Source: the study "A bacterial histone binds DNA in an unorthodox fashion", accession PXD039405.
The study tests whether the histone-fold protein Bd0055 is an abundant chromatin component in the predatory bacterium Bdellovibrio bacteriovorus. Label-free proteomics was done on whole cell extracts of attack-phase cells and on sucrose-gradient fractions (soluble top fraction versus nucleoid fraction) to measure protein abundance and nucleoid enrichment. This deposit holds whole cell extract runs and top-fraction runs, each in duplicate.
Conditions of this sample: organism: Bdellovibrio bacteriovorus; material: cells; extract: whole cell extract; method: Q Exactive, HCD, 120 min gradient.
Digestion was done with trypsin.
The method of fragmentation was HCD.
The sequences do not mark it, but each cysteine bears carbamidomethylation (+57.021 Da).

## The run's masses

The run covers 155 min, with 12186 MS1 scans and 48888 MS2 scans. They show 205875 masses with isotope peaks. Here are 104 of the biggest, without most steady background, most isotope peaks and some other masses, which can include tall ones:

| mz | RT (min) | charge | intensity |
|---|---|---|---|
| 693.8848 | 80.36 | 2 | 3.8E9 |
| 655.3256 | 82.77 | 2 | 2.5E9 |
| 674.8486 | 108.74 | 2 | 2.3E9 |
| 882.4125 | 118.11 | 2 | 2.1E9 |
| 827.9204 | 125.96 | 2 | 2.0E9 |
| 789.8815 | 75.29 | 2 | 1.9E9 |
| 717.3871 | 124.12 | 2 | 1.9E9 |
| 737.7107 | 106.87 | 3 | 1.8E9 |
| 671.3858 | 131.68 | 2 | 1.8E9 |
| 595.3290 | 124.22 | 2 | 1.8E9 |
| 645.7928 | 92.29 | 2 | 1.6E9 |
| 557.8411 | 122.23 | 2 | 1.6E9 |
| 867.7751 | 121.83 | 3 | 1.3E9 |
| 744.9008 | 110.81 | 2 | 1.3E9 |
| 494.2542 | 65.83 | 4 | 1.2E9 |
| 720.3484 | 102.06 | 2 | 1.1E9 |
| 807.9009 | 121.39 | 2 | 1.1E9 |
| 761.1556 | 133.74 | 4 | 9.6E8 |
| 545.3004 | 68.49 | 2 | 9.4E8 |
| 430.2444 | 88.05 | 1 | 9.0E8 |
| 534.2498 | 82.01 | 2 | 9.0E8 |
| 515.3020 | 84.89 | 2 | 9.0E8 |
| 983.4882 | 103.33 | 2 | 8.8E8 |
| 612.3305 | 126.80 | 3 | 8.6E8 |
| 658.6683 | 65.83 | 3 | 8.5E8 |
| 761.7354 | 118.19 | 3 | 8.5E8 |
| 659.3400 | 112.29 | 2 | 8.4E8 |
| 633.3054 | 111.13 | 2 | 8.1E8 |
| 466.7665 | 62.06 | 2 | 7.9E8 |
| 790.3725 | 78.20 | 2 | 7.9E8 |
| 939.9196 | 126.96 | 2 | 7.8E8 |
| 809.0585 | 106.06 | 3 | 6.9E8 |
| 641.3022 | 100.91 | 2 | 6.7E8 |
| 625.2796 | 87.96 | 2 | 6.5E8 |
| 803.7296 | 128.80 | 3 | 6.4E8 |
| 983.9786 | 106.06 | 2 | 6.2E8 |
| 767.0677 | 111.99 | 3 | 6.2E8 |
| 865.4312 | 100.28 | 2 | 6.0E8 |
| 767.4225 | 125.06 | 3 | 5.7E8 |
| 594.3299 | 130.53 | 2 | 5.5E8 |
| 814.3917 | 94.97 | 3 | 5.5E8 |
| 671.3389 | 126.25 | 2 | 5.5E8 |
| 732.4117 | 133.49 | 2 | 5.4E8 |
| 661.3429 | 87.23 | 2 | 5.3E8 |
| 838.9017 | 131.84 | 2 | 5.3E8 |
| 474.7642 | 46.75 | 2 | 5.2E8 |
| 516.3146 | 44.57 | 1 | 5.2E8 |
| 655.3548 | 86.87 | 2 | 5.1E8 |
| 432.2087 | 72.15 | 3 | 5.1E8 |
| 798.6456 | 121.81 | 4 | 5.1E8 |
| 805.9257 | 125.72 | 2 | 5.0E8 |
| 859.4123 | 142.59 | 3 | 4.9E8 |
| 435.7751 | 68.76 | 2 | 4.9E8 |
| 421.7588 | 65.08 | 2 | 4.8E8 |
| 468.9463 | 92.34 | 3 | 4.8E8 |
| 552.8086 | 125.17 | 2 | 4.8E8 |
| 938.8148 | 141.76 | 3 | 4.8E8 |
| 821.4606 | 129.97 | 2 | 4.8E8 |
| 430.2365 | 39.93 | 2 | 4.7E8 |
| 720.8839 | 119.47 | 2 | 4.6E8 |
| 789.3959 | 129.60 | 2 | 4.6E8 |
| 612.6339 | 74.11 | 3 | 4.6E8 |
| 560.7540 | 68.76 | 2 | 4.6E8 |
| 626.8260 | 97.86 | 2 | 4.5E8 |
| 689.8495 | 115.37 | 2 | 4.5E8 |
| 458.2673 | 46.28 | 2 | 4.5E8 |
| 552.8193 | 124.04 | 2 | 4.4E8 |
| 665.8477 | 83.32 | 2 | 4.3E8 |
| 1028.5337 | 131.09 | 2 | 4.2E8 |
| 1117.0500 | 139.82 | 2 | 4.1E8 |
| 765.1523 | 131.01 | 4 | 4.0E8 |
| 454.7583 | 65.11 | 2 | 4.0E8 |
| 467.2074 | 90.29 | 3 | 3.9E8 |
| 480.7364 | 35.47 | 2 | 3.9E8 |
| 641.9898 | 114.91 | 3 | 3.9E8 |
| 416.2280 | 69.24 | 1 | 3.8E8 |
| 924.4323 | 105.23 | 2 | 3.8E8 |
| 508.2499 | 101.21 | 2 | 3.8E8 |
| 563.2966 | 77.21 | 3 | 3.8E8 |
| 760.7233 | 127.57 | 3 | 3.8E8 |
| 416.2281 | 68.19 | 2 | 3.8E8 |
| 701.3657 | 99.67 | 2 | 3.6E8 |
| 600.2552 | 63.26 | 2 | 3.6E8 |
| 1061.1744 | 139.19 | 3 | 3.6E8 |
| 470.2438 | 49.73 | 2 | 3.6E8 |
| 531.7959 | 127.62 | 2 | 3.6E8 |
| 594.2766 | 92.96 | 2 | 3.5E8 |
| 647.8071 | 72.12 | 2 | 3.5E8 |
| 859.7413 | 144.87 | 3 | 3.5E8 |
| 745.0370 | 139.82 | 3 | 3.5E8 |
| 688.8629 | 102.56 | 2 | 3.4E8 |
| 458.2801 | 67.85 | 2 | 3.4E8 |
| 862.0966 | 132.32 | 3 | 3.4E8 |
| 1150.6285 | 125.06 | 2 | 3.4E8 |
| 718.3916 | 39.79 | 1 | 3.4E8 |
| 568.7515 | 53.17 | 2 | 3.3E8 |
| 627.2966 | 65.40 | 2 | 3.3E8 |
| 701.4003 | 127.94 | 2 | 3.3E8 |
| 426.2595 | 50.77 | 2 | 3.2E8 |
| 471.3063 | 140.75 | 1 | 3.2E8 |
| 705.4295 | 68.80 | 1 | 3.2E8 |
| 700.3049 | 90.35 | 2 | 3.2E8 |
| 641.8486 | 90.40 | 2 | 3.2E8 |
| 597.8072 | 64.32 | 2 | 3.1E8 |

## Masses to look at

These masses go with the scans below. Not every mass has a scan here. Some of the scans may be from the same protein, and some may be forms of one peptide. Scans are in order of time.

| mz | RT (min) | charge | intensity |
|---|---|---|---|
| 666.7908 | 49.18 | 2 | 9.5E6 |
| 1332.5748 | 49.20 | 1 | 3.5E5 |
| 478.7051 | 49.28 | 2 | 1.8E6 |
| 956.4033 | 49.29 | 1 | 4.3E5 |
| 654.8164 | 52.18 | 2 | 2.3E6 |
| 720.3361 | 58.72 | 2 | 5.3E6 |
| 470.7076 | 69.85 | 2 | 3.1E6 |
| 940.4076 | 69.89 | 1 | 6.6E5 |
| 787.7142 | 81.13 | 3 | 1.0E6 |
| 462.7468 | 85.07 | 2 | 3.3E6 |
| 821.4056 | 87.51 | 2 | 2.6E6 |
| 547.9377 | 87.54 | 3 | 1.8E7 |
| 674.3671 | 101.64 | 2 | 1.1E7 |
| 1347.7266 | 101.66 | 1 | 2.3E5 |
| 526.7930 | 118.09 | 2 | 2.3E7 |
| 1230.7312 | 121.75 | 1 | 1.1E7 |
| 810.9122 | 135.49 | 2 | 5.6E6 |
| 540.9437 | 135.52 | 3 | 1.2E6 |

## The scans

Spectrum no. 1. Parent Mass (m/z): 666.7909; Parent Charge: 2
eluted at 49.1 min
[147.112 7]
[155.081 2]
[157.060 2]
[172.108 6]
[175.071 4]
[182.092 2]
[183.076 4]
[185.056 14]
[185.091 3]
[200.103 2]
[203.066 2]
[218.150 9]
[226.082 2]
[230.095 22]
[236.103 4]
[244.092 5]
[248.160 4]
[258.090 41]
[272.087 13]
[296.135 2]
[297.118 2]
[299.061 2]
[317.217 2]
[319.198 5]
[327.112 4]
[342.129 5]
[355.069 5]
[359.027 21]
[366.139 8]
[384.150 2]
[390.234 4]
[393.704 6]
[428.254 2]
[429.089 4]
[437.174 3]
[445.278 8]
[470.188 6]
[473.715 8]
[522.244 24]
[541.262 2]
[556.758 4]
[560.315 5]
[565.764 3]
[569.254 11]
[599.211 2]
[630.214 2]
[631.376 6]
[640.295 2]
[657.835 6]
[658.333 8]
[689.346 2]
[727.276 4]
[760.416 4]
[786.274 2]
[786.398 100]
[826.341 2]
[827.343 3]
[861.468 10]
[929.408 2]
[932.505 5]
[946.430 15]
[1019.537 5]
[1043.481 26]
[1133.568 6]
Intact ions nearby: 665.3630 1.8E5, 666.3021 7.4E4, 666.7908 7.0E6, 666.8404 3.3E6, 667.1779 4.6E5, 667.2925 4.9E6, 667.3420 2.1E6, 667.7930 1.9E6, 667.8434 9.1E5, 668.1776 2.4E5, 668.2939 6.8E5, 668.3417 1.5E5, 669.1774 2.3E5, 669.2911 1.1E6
Fragment annotation: 147.112 y1; 175.071 a2; 185.056 b2-H2O; 185.091 int(SP); 203.066 b2; 218.150 y2; 230.095 int(PC-CO); 244.092 int(DQ); 258.090 int(PC); 272.087 b3-H2O; 317.217 y3; 342.129 int(PED); 393.704 y7++; 428.254 y4-NH3; 445.278 y4; 470.188 int(PEDQ); 473.715 y8++; 522.244 y9++; 556.758 y10-H2O++; 565.764 y10++; 569.254 int(PEDQV); 599.211 int(PCPED); 640.295 int(PEDQVA); 689.346 y6; 786.398 y7; 929.408 y8-NH3; 946.430 y8; 1043.481 y9
Best match: DSSPCPEDQVAK - firm
Probably co-isolated: QANSATEAGLAATK (2+, m/z 666.84): 200.103 b2; 248.160 y2; 319.198 y3; 390.234 y4; 631.376 y7; 760.416 y8; 861.468 y9; 932.505 y10; 1019.537 y11

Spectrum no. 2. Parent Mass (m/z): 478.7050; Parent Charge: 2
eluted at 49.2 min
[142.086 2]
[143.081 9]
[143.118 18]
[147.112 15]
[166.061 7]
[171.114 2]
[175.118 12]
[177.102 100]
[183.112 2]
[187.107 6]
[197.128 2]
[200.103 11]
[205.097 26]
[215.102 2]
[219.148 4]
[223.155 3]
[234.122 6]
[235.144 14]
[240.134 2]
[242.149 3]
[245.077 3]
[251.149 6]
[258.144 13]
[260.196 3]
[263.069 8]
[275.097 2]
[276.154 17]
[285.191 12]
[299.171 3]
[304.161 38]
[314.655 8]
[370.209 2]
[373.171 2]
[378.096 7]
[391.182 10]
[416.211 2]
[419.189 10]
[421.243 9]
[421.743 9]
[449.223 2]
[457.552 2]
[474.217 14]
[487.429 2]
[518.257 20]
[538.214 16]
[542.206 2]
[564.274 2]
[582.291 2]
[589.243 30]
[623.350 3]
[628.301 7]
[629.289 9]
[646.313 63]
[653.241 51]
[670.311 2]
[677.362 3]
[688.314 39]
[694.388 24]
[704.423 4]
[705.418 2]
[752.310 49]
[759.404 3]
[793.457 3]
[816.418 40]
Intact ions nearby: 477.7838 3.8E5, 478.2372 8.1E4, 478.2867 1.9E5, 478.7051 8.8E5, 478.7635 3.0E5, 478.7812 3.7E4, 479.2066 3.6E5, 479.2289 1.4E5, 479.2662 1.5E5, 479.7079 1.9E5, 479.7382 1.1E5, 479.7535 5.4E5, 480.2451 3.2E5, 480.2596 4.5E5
Fragment annotation: 147.112 y1; 177.102 a2; 187.107 int(VD-CO); 205.097 b2; 215.102 int(VD); 245.077 int(DE); 258.144 y2-H2O; 263.069 int(DM[+15.9949]); 276.154 y2; 304.161 b3; 373.171 y3-H2O; 378.096 int(DM[+15.9949]D); 391.182 y3; 419.189 b4; 474.217 y4-CH4SO; 538.214 y4; 589.243 y5-CH4SO; 653.241 y5; 688.314 y6-CH4SO; 752.310 y6
Best match: GFVDM[+15.9949]DEK - firm

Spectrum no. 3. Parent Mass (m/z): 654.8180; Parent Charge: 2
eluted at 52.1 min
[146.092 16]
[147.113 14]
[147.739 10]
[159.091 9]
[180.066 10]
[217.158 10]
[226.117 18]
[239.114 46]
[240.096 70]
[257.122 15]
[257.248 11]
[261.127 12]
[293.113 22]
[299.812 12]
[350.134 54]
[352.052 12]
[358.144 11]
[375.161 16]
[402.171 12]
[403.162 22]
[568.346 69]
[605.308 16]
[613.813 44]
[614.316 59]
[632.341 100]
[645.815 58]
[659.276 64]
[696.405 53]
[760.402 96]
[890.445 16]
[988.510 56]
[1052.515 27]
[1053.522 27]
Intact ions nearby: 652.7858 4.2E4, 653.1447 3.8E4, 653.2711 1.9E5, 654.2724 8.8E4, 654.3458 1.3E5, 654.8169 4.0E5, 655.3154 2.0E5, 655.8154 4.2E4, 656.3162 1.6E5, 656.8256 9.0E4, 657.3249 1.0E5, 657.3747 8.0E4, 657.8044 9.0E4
Fragment annotation: 147.113 y1; 226.117 int(PQ); 239.114 b2-H2O; 240.096 b2-NH3; 257.122 b2; 261.127 int(M[+15.9949]L); 293.113 int(YE); 350.134 int(YEG); 402.171 b3-H2O; 403.162 b3-NH3; 568.346 y5-CH4SO; 632.341 y5; 645.815 prec-H2O++; 659.276 b6-H2O; 696.405 y7-CH4SO; 760.402 y7; 988.510 y9-CH4SO; 1052.515 y9; 1053.522 y9 isotope
Best match: QQYEGAPQM[+15.9949]LK - good

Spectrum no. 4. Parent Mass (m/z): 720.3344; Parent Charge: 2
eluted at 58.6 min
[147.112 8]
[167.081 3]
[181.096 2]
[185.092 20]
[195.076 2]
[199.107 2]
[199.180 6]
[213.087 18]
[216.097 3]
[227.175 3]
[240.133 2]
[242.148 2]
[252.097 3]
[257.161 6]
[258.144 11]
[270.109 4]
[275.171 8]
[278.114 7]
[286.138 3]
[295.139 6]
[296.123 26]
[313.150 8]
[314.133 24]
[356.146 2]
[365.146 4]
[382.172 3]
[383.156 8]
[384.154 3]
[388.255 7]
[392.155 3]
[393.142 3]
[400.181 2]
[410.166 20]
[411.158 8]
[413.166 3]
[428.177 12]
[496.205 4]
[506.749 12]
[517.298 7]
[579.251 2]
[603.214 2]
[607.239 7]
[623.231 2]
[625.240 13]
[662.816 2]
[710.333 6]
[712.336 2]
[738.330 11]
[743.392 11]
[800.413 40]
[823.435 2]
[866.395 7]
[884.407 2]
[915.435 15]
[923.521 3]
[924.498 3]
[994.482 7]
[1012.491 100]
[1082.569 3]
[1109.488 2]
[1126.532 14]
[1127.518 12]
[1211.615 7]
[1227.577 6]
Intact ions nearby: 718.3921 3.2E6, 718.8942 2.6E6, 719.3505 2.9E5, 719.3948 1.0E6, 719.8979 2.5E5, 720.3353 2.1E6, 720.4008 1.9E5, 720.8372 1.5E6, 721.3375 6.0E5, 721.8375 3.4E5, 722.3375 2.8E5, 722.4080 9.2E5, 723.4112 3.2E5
Fragment annotation: 147.112 y1; 181.096 int(PT-H2O); 185.092 a2; 195.076 b2-H2O; 199.107 int(PT); 213.087 b2; 216.097 int(TN); 242.148 int(IQ); 257.161 y2-H2O; 258.144 y2-NH3; 270.109 int(PDG); 275.171 y2; 286.138 a3; 295.139 int(PTN-H2O); 296.123 b3-H2O; 313.150 int(PTN); 314.133 b3; 356.146 int(PEE); 388.255 y3; 400.181 a4; 410.166 b4-H2O; 413.166 int(GPEE); 428.177 b4; 496.205 int(PDGPE); 506.749 y9++; 517.298 y4; 623.231 b6-NH3; 625.240 int(PDGPEE); 662.816 y12++; 743.392 y6; 800.413 y7; 915.435 y8; 994.482 y9-H2O; 1012.491 y9; 1126.532 y10; 1227.577 y11
Best match: DPTNPDGPEEIQK - firm

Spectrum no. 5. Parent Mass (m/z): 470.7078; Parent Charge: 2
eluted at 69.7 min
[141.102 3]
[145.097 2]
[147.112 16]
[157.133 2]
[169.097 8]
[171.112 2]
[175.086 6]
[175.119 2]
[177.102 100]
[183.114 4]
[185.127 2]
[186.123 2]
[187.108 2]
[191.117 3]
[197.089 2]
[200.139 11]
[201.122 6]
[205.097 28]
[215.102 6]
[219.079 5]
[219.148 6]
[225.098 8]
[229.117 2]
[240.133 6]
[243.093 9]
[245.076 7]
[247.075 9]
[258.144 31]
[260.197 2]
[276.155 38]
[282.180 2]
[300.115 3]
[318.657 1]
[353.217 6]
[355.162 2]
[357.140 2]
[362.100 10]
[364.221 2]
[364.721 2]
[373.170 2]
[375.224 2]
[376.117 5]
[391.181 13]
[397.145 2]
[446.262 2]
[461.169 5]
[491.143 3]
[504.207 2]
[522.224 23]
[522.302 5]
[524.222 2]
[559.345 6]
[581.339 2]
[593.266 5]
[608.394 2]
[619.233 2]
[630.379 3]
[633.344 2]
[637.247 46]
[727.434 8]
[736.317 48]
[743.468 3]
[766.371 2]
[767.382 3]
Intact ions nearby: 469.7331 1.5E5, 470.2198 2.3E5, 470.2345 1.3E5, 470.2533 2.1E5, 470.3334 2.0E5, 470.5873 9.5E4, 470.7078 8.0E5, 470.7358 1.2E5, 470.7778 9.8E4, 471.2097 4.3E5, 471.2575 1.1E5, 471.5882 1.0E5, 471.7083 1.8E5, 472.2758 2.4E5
Against scan 2, the neutral mass is about 15.99 Da lighter. Shared peaks include that scan's b2, y1, y2 and y3. Shifted by that mass: scan 2's y4 to 522.224, y5 to 637.247, y6 to 736.317.
Fragment annotation: 147.112 y1; 177.102 a2; 187.108 int(VD-CO); 205.097 b2; 215.102 int(VD); 219.079 int(DM-CO); 245.076 int(DE); 247.075 int(DM); 258.144 y2-H2O; 276.155 y2; 362.100 int(DMD); 373.170 y3-H2O; 376.117 int(MDE); 391.181 y3; 461.169 int(VDMD); 491.143 int(DMDE); 504.207 y4-H2O; 522.224 y4; 619.233 y5-H2O; 637.247 y5; 736.317 y6
Best match: GFVDMDEK - firm
Probably co-isolated: SHDGLTAPAIAVEK (3+, m/z 470.25): 225.098 b2; 375.224 y3; 397.145 b4; 446.262 y4; 559.345 y5; 630.379 y6; 727.434 y7

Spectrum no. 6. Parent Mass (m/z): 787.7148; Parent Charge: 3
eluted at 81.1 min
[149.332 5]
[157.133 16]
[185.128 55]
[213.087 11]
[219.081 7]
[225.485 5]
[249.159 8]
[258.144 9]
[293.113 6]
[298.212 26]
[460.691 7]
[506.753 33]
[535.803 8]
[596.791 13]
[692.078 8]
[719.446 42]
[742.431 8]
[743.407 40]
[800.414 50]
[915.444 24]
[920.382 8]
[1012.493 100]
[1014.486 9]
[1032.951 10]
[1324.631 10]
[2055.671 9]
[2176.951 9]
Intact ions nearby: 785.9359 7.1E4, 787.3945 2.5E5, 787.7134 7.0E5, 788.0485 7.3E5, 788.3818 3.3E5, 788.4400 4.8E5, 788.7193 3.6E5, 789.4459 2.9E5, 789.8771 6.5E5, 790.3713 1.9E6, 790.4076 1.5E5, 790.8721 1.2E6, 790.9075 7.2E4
Relative to scan 4, this peptide measures about 921.47 Da heavier. The peaks in common include that scan's y7, y8, y9 and y9++.
Fragment annotation: 157.133 a2; 185.128 b2; 213.087 int(DP); 258.144 y2-NH3; 293.113 int(YE); 298.212 b3; 506.753 y9++; 800.414 y7; 915.444 y8; 1012.493 y9; 1324.631 y12
Best match: LALYEM[+15.9949]GKDPTNPDGPEEIQK - good

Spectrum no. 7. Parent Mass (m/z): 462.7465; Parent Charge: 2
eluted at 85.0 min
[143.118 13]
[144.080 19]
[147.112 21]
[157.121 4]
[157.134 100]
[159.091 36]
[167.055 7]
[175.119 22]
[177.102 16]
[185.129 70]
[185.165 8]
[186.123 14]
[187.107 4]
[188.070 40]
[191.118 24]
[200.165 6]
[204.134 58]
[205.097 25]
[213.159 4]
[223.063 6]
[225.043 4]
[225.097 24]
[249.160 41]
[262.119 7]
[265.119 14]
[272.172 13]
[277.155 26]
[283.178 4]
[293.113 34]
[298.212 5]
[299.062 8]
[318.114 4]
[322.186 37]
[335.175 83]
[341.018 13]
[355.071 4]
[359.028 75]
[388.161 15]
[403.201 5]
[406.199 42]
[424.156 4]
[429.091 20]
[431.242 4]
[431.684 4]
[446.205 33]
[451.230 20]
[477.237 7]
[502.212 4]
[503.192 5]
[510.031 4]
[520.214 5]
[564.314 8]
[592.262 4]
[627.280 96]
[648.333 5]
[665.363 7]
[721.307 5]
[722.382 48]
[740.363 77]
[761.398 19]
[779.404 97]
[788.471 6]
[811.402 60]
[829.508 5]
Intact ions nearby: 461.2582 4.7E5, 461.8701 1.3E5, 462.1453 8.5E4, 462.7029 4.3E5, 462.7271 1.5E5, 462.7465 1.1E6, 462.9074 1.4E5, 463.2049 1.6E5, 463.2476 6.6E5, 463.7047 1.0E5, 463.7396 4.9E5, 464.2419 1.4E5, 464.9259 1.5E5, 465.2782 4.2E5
Fragment annotation: 147.112 y1; 157.134 a2; 185.129 b2; 186.123 y2-H2O; 187.107 y2-NH3; 204.134 y2; 249.160 int(LY-CO); 265.119 int(YE-CO); 277.155 int(LY); 293.113 int(YE); 298.212 b3; 318.114 int(EMG); 335.175 y3; 406.199 int(LYE); 424.156 int(YEM); 446.205 y4-H2O; 477.237 int(ALYE); 627.280 y5; 740.363 y6; 811.402 y7
Best match: LALYEMGK - firm

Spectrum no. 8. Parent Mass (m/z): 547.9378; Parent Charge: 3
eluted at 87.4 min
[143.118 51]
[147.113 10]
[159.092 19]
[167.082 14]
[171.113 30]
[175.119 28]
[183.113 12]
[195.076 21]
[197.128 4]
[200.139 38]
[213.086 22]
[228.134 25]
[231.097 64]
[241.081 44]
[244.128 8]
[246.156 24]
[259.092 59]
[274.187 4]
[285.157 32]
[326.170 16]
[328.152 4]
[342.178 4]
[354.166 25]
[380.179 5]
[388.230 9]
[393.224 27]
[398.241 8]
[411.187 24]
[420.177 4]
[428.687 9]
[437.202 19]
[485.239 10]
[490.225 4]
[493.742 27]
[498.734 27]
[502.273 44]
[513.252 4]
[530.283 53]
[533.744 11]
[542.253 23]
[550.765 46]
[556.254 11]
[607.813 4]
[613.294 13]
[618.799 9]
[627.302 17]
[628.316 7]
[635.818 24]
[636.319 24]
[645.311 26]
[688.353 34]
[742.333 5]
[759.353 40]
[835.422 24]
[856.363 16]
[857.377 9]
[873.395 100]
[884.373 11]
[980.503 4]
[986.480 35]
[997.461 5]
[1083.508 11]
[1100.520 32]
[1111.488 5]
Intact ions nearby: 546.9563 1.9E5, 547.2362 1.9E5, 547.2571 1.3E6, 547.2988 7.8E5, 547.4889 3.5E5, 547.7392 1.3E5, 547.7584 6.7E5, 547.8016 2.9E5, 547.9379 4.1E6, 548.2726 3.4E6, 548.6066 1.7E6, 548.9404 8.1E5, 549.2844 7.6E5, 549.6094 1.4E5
Fragment annotation: 143.118 int(IG-CO); 171.113 int(IG); 175.119 y1; 200.139 int(IN-CO); 228.134 int(IN); 231.097 a2; 241.081 b2-H2O; 246.156 y2; 259.092 b2; 285.157 int(GIN); 342.178 int(NLN); 354.166 b3-H2O; 380.179 y6++; 393.224 y3; 398.241 int(IGIN); 411.187 b4-H2O; 428.687 y7-NH3++; 437.202 y7++; 493.742 y8++; 513.252 y4-NH3; 530.283 y4; 550.765 y9++; 627.302 y5-H2O; 635.818 y11++; 636.319 y11++ isotope; 645.311 y5; 742.333 y6-NH3; 759.353 y6; 856.363 y7-NH3; 873.395 y7; 986.480 y8; 1100.520 y9
Best match: EEIGINLNNDHFAR - firm

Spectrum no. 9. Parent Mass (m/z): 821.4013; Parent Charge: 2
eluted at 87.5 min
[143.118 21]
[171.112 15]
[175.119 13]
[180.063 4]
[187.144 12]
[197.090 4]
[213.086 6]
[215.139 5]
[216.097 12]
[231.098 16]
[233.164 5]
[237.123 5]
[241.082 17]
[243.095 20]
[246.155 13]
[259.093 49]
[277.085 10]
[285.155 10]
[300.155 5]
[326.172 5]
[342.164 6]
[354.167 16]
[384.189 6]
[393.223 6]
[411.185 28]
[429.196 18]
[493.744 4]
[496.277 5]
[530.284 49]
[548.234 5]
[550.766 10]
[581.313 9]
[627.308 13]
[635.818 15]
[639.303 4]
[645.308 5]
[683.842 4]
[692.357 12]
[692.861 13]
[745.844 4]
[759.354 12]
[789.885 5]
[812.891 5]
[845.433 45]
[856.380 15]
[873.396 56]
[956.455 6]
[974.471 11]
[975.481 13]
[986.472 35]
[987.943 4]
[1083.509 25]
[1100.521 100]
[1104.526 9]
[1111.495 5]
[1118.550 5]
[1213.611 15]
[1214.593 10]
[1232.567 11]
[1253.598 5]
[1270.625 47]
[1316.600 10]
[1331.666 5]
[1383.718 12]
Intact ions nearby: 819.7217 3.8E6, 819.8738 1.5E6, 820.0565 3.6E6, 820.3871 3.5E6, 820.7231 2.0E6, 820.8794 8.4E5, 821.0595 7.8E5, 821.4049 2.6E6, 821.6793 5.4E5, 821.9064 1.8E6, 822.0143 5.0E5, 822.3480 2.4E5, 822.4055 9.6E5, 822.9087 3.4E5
The same neutral mass as scan 8, in a different charge state and at about the same time. Shared peaks include scan 8's y5, y6, y7, y8, y8++, y9, y9++ and y11++.
Fragment annotation: 143.118 int(IG-CO); 171.112 int(IG); 175.119 y1; 231.098 a2; 241.082 b2-H2O; 246.155 y2; 259.093 b2; 285.155 int(GIN); 300.155 int(EIG); 354.167 b3-H2O; 393.223 y3; 411.185 b4-H2O; 429.196 b4; 493.744 y8++; 530.284 y4; 550.766 y9++; 627.308 y5-H2O; 635.818 y11++; 639.303 b6-NH3; 645.308 y5; 683.842 y12-NH3++; 692.357 y12++; 692.861 y12++ isotope; 759.354 y6; 812.891 prec-NH3++; 856.380 y7-NH3; 873.396 y7; 986.472 y8; 1083.509 y9-NH3; 1100.521 y9; 1213.611 y10; 1232.567 b11-NH3; 1253.598 y11-NH3; 1270.625 y11; 1383.718 y12
Best match: EEIGINLNNDHFAR - firm

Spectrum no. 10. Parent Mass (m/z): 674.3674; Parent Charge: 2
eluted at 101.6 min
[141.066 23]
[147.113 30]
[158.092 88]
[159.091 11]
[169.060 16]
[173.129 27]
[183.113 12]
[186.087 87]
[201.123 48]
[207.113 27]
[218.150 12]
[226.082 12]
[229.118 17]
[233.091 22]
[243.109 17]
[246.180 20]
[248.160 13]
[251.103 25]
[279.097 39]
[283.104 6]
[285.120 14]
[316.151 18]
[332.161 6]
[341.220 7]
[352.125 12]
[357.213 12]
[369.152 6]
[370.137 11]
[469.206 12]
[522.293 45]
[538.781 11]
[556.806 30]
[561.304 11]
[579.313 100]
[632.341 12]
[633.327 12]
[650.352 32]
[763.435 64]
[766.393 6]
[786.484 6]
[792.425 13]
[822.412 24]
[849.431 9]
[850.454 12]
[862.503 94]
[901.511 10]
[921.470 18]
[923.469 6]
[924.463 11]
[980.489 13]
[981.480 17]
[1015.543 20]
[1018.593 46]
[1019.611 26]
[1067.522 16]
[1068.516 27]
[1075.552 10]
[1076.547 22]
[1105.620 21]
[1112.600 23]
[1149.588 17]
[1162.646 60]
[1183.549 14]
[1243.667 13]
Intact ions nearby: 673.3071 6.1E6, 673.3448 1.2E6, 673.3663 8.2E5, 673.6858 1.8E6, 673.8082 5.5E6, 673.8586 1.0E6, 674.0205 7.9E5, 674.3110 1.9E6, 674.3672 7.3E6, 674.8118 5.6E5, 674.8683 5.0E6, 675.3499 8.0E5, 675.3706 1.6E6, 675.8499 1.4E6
Fragment annotation: 147.113 y1; 158.092 a2; 169.060 b2-NH3; 186.087 b2; 201.123 int(EV-CO); 226.082 b3-NH3; 229.118 int(EV); 243.109 b3; 246.180 y2; 341.220 int(VLQ); 357.213 y3-H2O; 369.152 b5-H2O; 370.137 b5-NH3; 469.206 b6-NH3; 522.293 y4; 632.341 y5-H2O; 633.327 y5-NH3; 650.352 y5; 763.435 y6; 862.503 y7; 1018.593 y9; 1105.620 y10; 1162.646 y11
Best match: NAGSGVVLQFEVK - firm
Probably co-isolated: YDSGTGWPSFTK (2+, m/z 673.31): 248.160 y2; 279.097 b2; 579.313 y5; 822.412 y7; 980.489 y9; 1067.522 y10

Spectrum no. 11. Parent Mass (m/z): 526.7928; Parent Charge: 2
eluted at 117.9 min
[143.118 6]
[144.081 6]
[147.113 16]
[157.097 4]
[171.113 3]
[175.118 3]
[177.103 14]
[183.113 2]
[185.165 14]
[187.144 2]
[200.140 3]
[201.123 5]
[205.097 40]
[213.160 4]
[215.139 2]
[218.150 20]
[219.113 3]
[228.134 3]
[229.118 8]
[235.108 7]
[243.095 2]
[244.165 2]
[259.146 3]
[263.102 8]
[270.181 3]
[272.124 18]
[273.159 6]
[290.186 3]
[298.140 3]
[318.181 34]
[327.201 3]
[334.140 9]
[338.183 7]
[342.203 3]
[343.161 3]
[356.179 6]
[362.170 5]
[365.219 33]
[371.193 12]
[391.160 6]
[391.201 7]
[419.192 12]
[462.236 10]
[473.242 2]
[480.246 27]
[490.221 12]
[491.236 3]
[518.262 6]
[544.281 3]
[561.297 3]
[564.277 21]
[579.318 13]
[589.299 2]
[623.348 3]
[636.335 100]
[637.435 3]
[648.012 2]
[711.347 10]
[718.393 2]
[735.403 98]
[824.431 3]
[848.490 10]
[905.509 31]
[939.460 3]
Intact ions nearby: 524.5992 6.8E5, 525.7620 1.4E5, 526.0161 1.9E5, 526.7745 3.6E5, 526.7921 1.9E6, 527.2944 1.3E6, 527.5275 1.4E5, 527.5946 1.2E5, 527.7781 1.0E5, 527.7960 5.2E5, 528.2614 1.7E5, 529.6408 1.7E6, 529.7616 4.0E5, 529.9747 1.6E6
Fragment annotation: 143.118 int(GI-CO); 147.113 y1; 157.097 int(VG); 171.113 int(GI); 177.103 a2; 185.165 int(IV-CO); 200.140 y2-H2O; 201.123 y2-NH3; 205.097 b2; 213.160 int(IV); 218.150 y2; 219.113 int(FA); 235.108 int(DF-CO); 263.102 int(DF); 270.181 int(GIV); 272.124 int(GVD); 290.186 a3; 318.181 b3; 327.201 int(GIVG); 334.140 int(DFA); 362.170 int(VDF); 365.219 y3; 371.193 int(VGVD); 419.192 int(GVDF); 462.236 y4-H2O; 480.246 y4; 579.318 y5; 636.335 y6; 735.403 y7; 848.490 y8; 905.509 y9
Best match: FGIVGVDFAK - firm
Probably co-isolated: LDLFPEYR (2+, m/z 526.78): 175.118 y1; 229.118 b2; 338.183 y2; 342.203 b3; 564.277 y4; 711.347 y5; 824.431 y6; 939.460 y7

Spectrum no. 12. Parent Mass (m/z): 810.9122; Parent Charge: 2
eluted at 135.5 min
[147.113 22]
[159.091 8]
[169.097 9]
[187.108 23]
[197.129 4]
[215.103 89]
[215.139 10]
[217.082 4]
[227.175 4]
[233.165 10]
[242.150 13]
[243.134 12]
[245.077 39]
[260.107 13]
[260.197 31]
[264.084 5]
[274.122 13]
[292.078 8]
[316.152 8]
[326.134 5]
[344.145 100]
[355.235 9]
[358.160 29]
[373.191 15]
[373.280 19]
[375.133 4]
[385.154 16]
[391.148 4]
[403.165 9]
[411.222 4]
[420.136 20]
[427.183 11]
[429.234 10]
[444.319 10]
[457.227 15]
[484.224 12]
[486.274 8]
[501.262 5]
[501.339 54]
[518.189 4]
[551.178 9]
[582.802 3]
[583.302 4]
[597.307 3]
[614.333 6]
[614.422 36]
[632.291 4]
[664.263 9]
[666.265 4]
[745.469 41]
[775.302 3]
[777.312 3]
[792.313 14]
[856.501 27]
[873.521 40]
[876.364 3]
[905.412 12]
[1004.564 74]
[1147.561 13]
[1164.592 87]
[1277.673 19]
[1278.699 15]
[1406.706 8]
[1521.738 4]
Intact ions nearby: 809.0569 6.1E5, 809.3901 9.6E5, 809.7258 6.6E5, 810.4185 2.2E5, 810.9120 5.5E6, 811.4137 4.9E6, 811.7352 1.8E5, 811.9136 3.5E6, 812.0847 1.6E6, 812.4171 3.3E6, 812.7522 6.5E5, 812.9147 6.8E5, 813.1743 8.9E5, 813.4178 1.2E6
Fragment annotation: 147.113 y1; 187.108 a2; 215.103 b2; 215.139 int(EL-CO); 217.082 int(DE-CO); 227.175 int(IL); 242.150 int(LGA); 243.134 int(EL); 245.077 int(DE); 260.107 int(MQ); 260.197 y2; 264.084 int(CM-CO); 274.122 int(LC); 292.078 int(CM); 316.152 a3; 326.134 b3-H2O; 344.145 b3; 355.235 int(LGAI); 358.160 int(DEL); 373.191 int(QML); 373.280 y3; 385.154 int(ELC-H2O); 391.148 int(MQM); 403.165 int(ELC); 420.136 int(CMQ); 429.234 a4; 444.319 y4; 457.227 b4; 501.339 y5; 518.189 int(DELC); 551.178 int(CMQM); 582.802 y10++; 583.302 y10++ isotope; 614.422 y6; 745.469 y7; 856.501 y8-NH3; 873.521 y8; 876.364 b7; 1004.564 y9; 1147.561 y10-NH3; 1164.592 y10; 1277.673 y11; 1406.706 y12; 1521.738 y13
Best match: VDELCMQMLGAILK - firm

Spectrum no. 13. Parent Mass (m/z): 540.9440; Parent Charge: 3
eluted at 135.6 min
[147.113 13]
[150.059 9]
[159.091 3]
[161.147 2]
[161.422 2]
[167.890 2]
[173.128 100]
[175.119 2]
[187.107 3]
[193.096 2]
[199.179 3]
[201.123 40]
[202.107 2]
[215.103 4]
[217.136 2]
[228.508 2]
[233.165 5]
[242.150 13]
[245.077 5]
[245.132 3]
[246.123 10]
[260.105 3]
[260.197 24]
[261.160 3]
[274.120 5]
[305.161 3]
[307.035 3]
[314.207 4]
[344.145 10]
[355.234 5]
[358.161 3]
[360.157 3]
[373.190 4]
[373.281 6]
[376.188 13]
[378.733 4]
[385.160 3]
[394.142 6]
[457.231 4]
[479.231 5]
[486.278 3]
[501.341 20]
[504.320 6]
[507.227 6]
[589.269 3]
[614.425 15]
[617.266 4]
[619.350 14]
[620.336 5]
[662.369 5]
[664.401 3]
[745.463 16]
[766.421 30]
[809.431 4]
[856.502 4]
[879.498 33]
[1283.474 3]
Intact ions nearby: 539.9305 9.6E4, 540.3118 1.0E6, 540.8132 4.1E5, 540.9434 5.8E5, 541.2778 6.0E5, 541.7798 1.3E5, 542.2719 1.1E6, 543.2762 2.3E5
Same neutral mass as scan 12, in a different charge state and at about the same time. Shared peaks include scan 12's b3, b4, y1, y2, y3, y5, y6 and y7.
Fragment annotation: 147.113 y1; 187.107 a2; 215.103 b2; 242.150 int(LGA); 260.197 y2; 344.145 b3; 355.234 int(LGAI); 358.161 int(DEL); 373.190 int(QML); 373.281 y3; 457.231 b4; 501.341 y5; 589.269 a5; 614.425 y6; 617.266 b5; 745.463 y7; 856.502 y8-NH3
Best match: VDELCMQMLGAILK - firm
Probably co-isolated: SLLFDMLLK (2+, m/z 540.31): 201.123 b2; 314.207 b3; 504.320 y4; 619.350 y5; 766.421 y6; 879.498 y7

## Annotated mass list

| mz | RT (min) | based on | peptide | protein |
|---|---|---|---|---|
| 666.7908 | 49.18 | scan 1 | DSSPCPEDQVAK | Putative regulatory protein (Q6MJA2) |
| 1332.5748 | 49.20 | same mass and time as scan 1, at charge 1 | DSSPCPEDQVAK | Putative regulatory protein (Q6MJA2) |
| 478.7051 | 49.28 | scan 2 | GFVDM[+15.9949]DEK | Putative regulatory protein (Q6MJA2) |
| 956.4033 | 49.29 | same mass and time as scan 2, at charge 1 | GFVDM[+15.9949]DEK | Putative regulatory protein (Q6MJA2) |
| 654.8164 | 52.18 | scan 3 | QQYEGAPQM[+15.9949]LK | Putative regulatory protein (Q6MJA2) |
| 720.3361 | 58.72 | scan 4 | DPTNPDGPEEIQK | Putative regulatory protein (Q6MJA2) |
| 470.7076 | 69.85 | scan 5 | GFVDMDEK | Putative regulatory protein (Q6MJA2) |
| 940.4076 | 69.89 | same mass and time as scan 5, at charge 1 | GFVDMDEK | Putative regulatory protein (Q6MJA2) |
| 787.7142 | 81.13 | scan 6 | LALYEM[+15.9949]GKDPTNPDGPEEIQK | Putative regulatory protein (Q6MJA2) |
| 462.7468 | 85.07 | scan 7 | LALYEMGK | Putative regulatory protein (Q6MJA2) |
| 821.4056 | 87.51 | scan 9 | EEIGINLNNDHFAR | Putative regulatory protein (Q6MJA2) |
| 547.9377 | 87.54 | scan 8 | EEIGINLNNDHFAR | Putative regulatory protein (Q6MJA2) |
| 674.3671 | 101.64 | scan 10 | NAGSGVVLQFEVK | Putative regulatory protein (Q6MJA2) |
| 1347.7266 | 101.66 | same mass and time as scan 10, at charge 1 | NAGSGVVLQFEVK | Putative regulatory protein (Q6MJA2) |
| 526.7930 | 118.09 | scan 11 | FGIVGVDFAK | Putative regulatory protein (Q6MJA2) |
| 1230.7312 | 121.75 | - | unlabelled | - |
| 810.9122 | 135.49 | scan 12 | VDELCMQMLGAILK | Putative regulatory protein (Q6MJA2) |
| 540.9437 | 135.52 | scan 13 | VDELCMQMLGAILK | Putative regulatory protein (Q6MJA2) |

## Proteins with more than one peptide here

- Scans 1, 2, 3, 4, 5, 6, 7, 8, 9, 10, 11, 12 and 13: 10 peptides of Putative regulatory protein (Bd2879, Q6MJA2). These scans cover residues 85-95, 120-131, 186-206, 237-250, 260-269, 276-289, 301-313 and 335-342 of its 380 residues.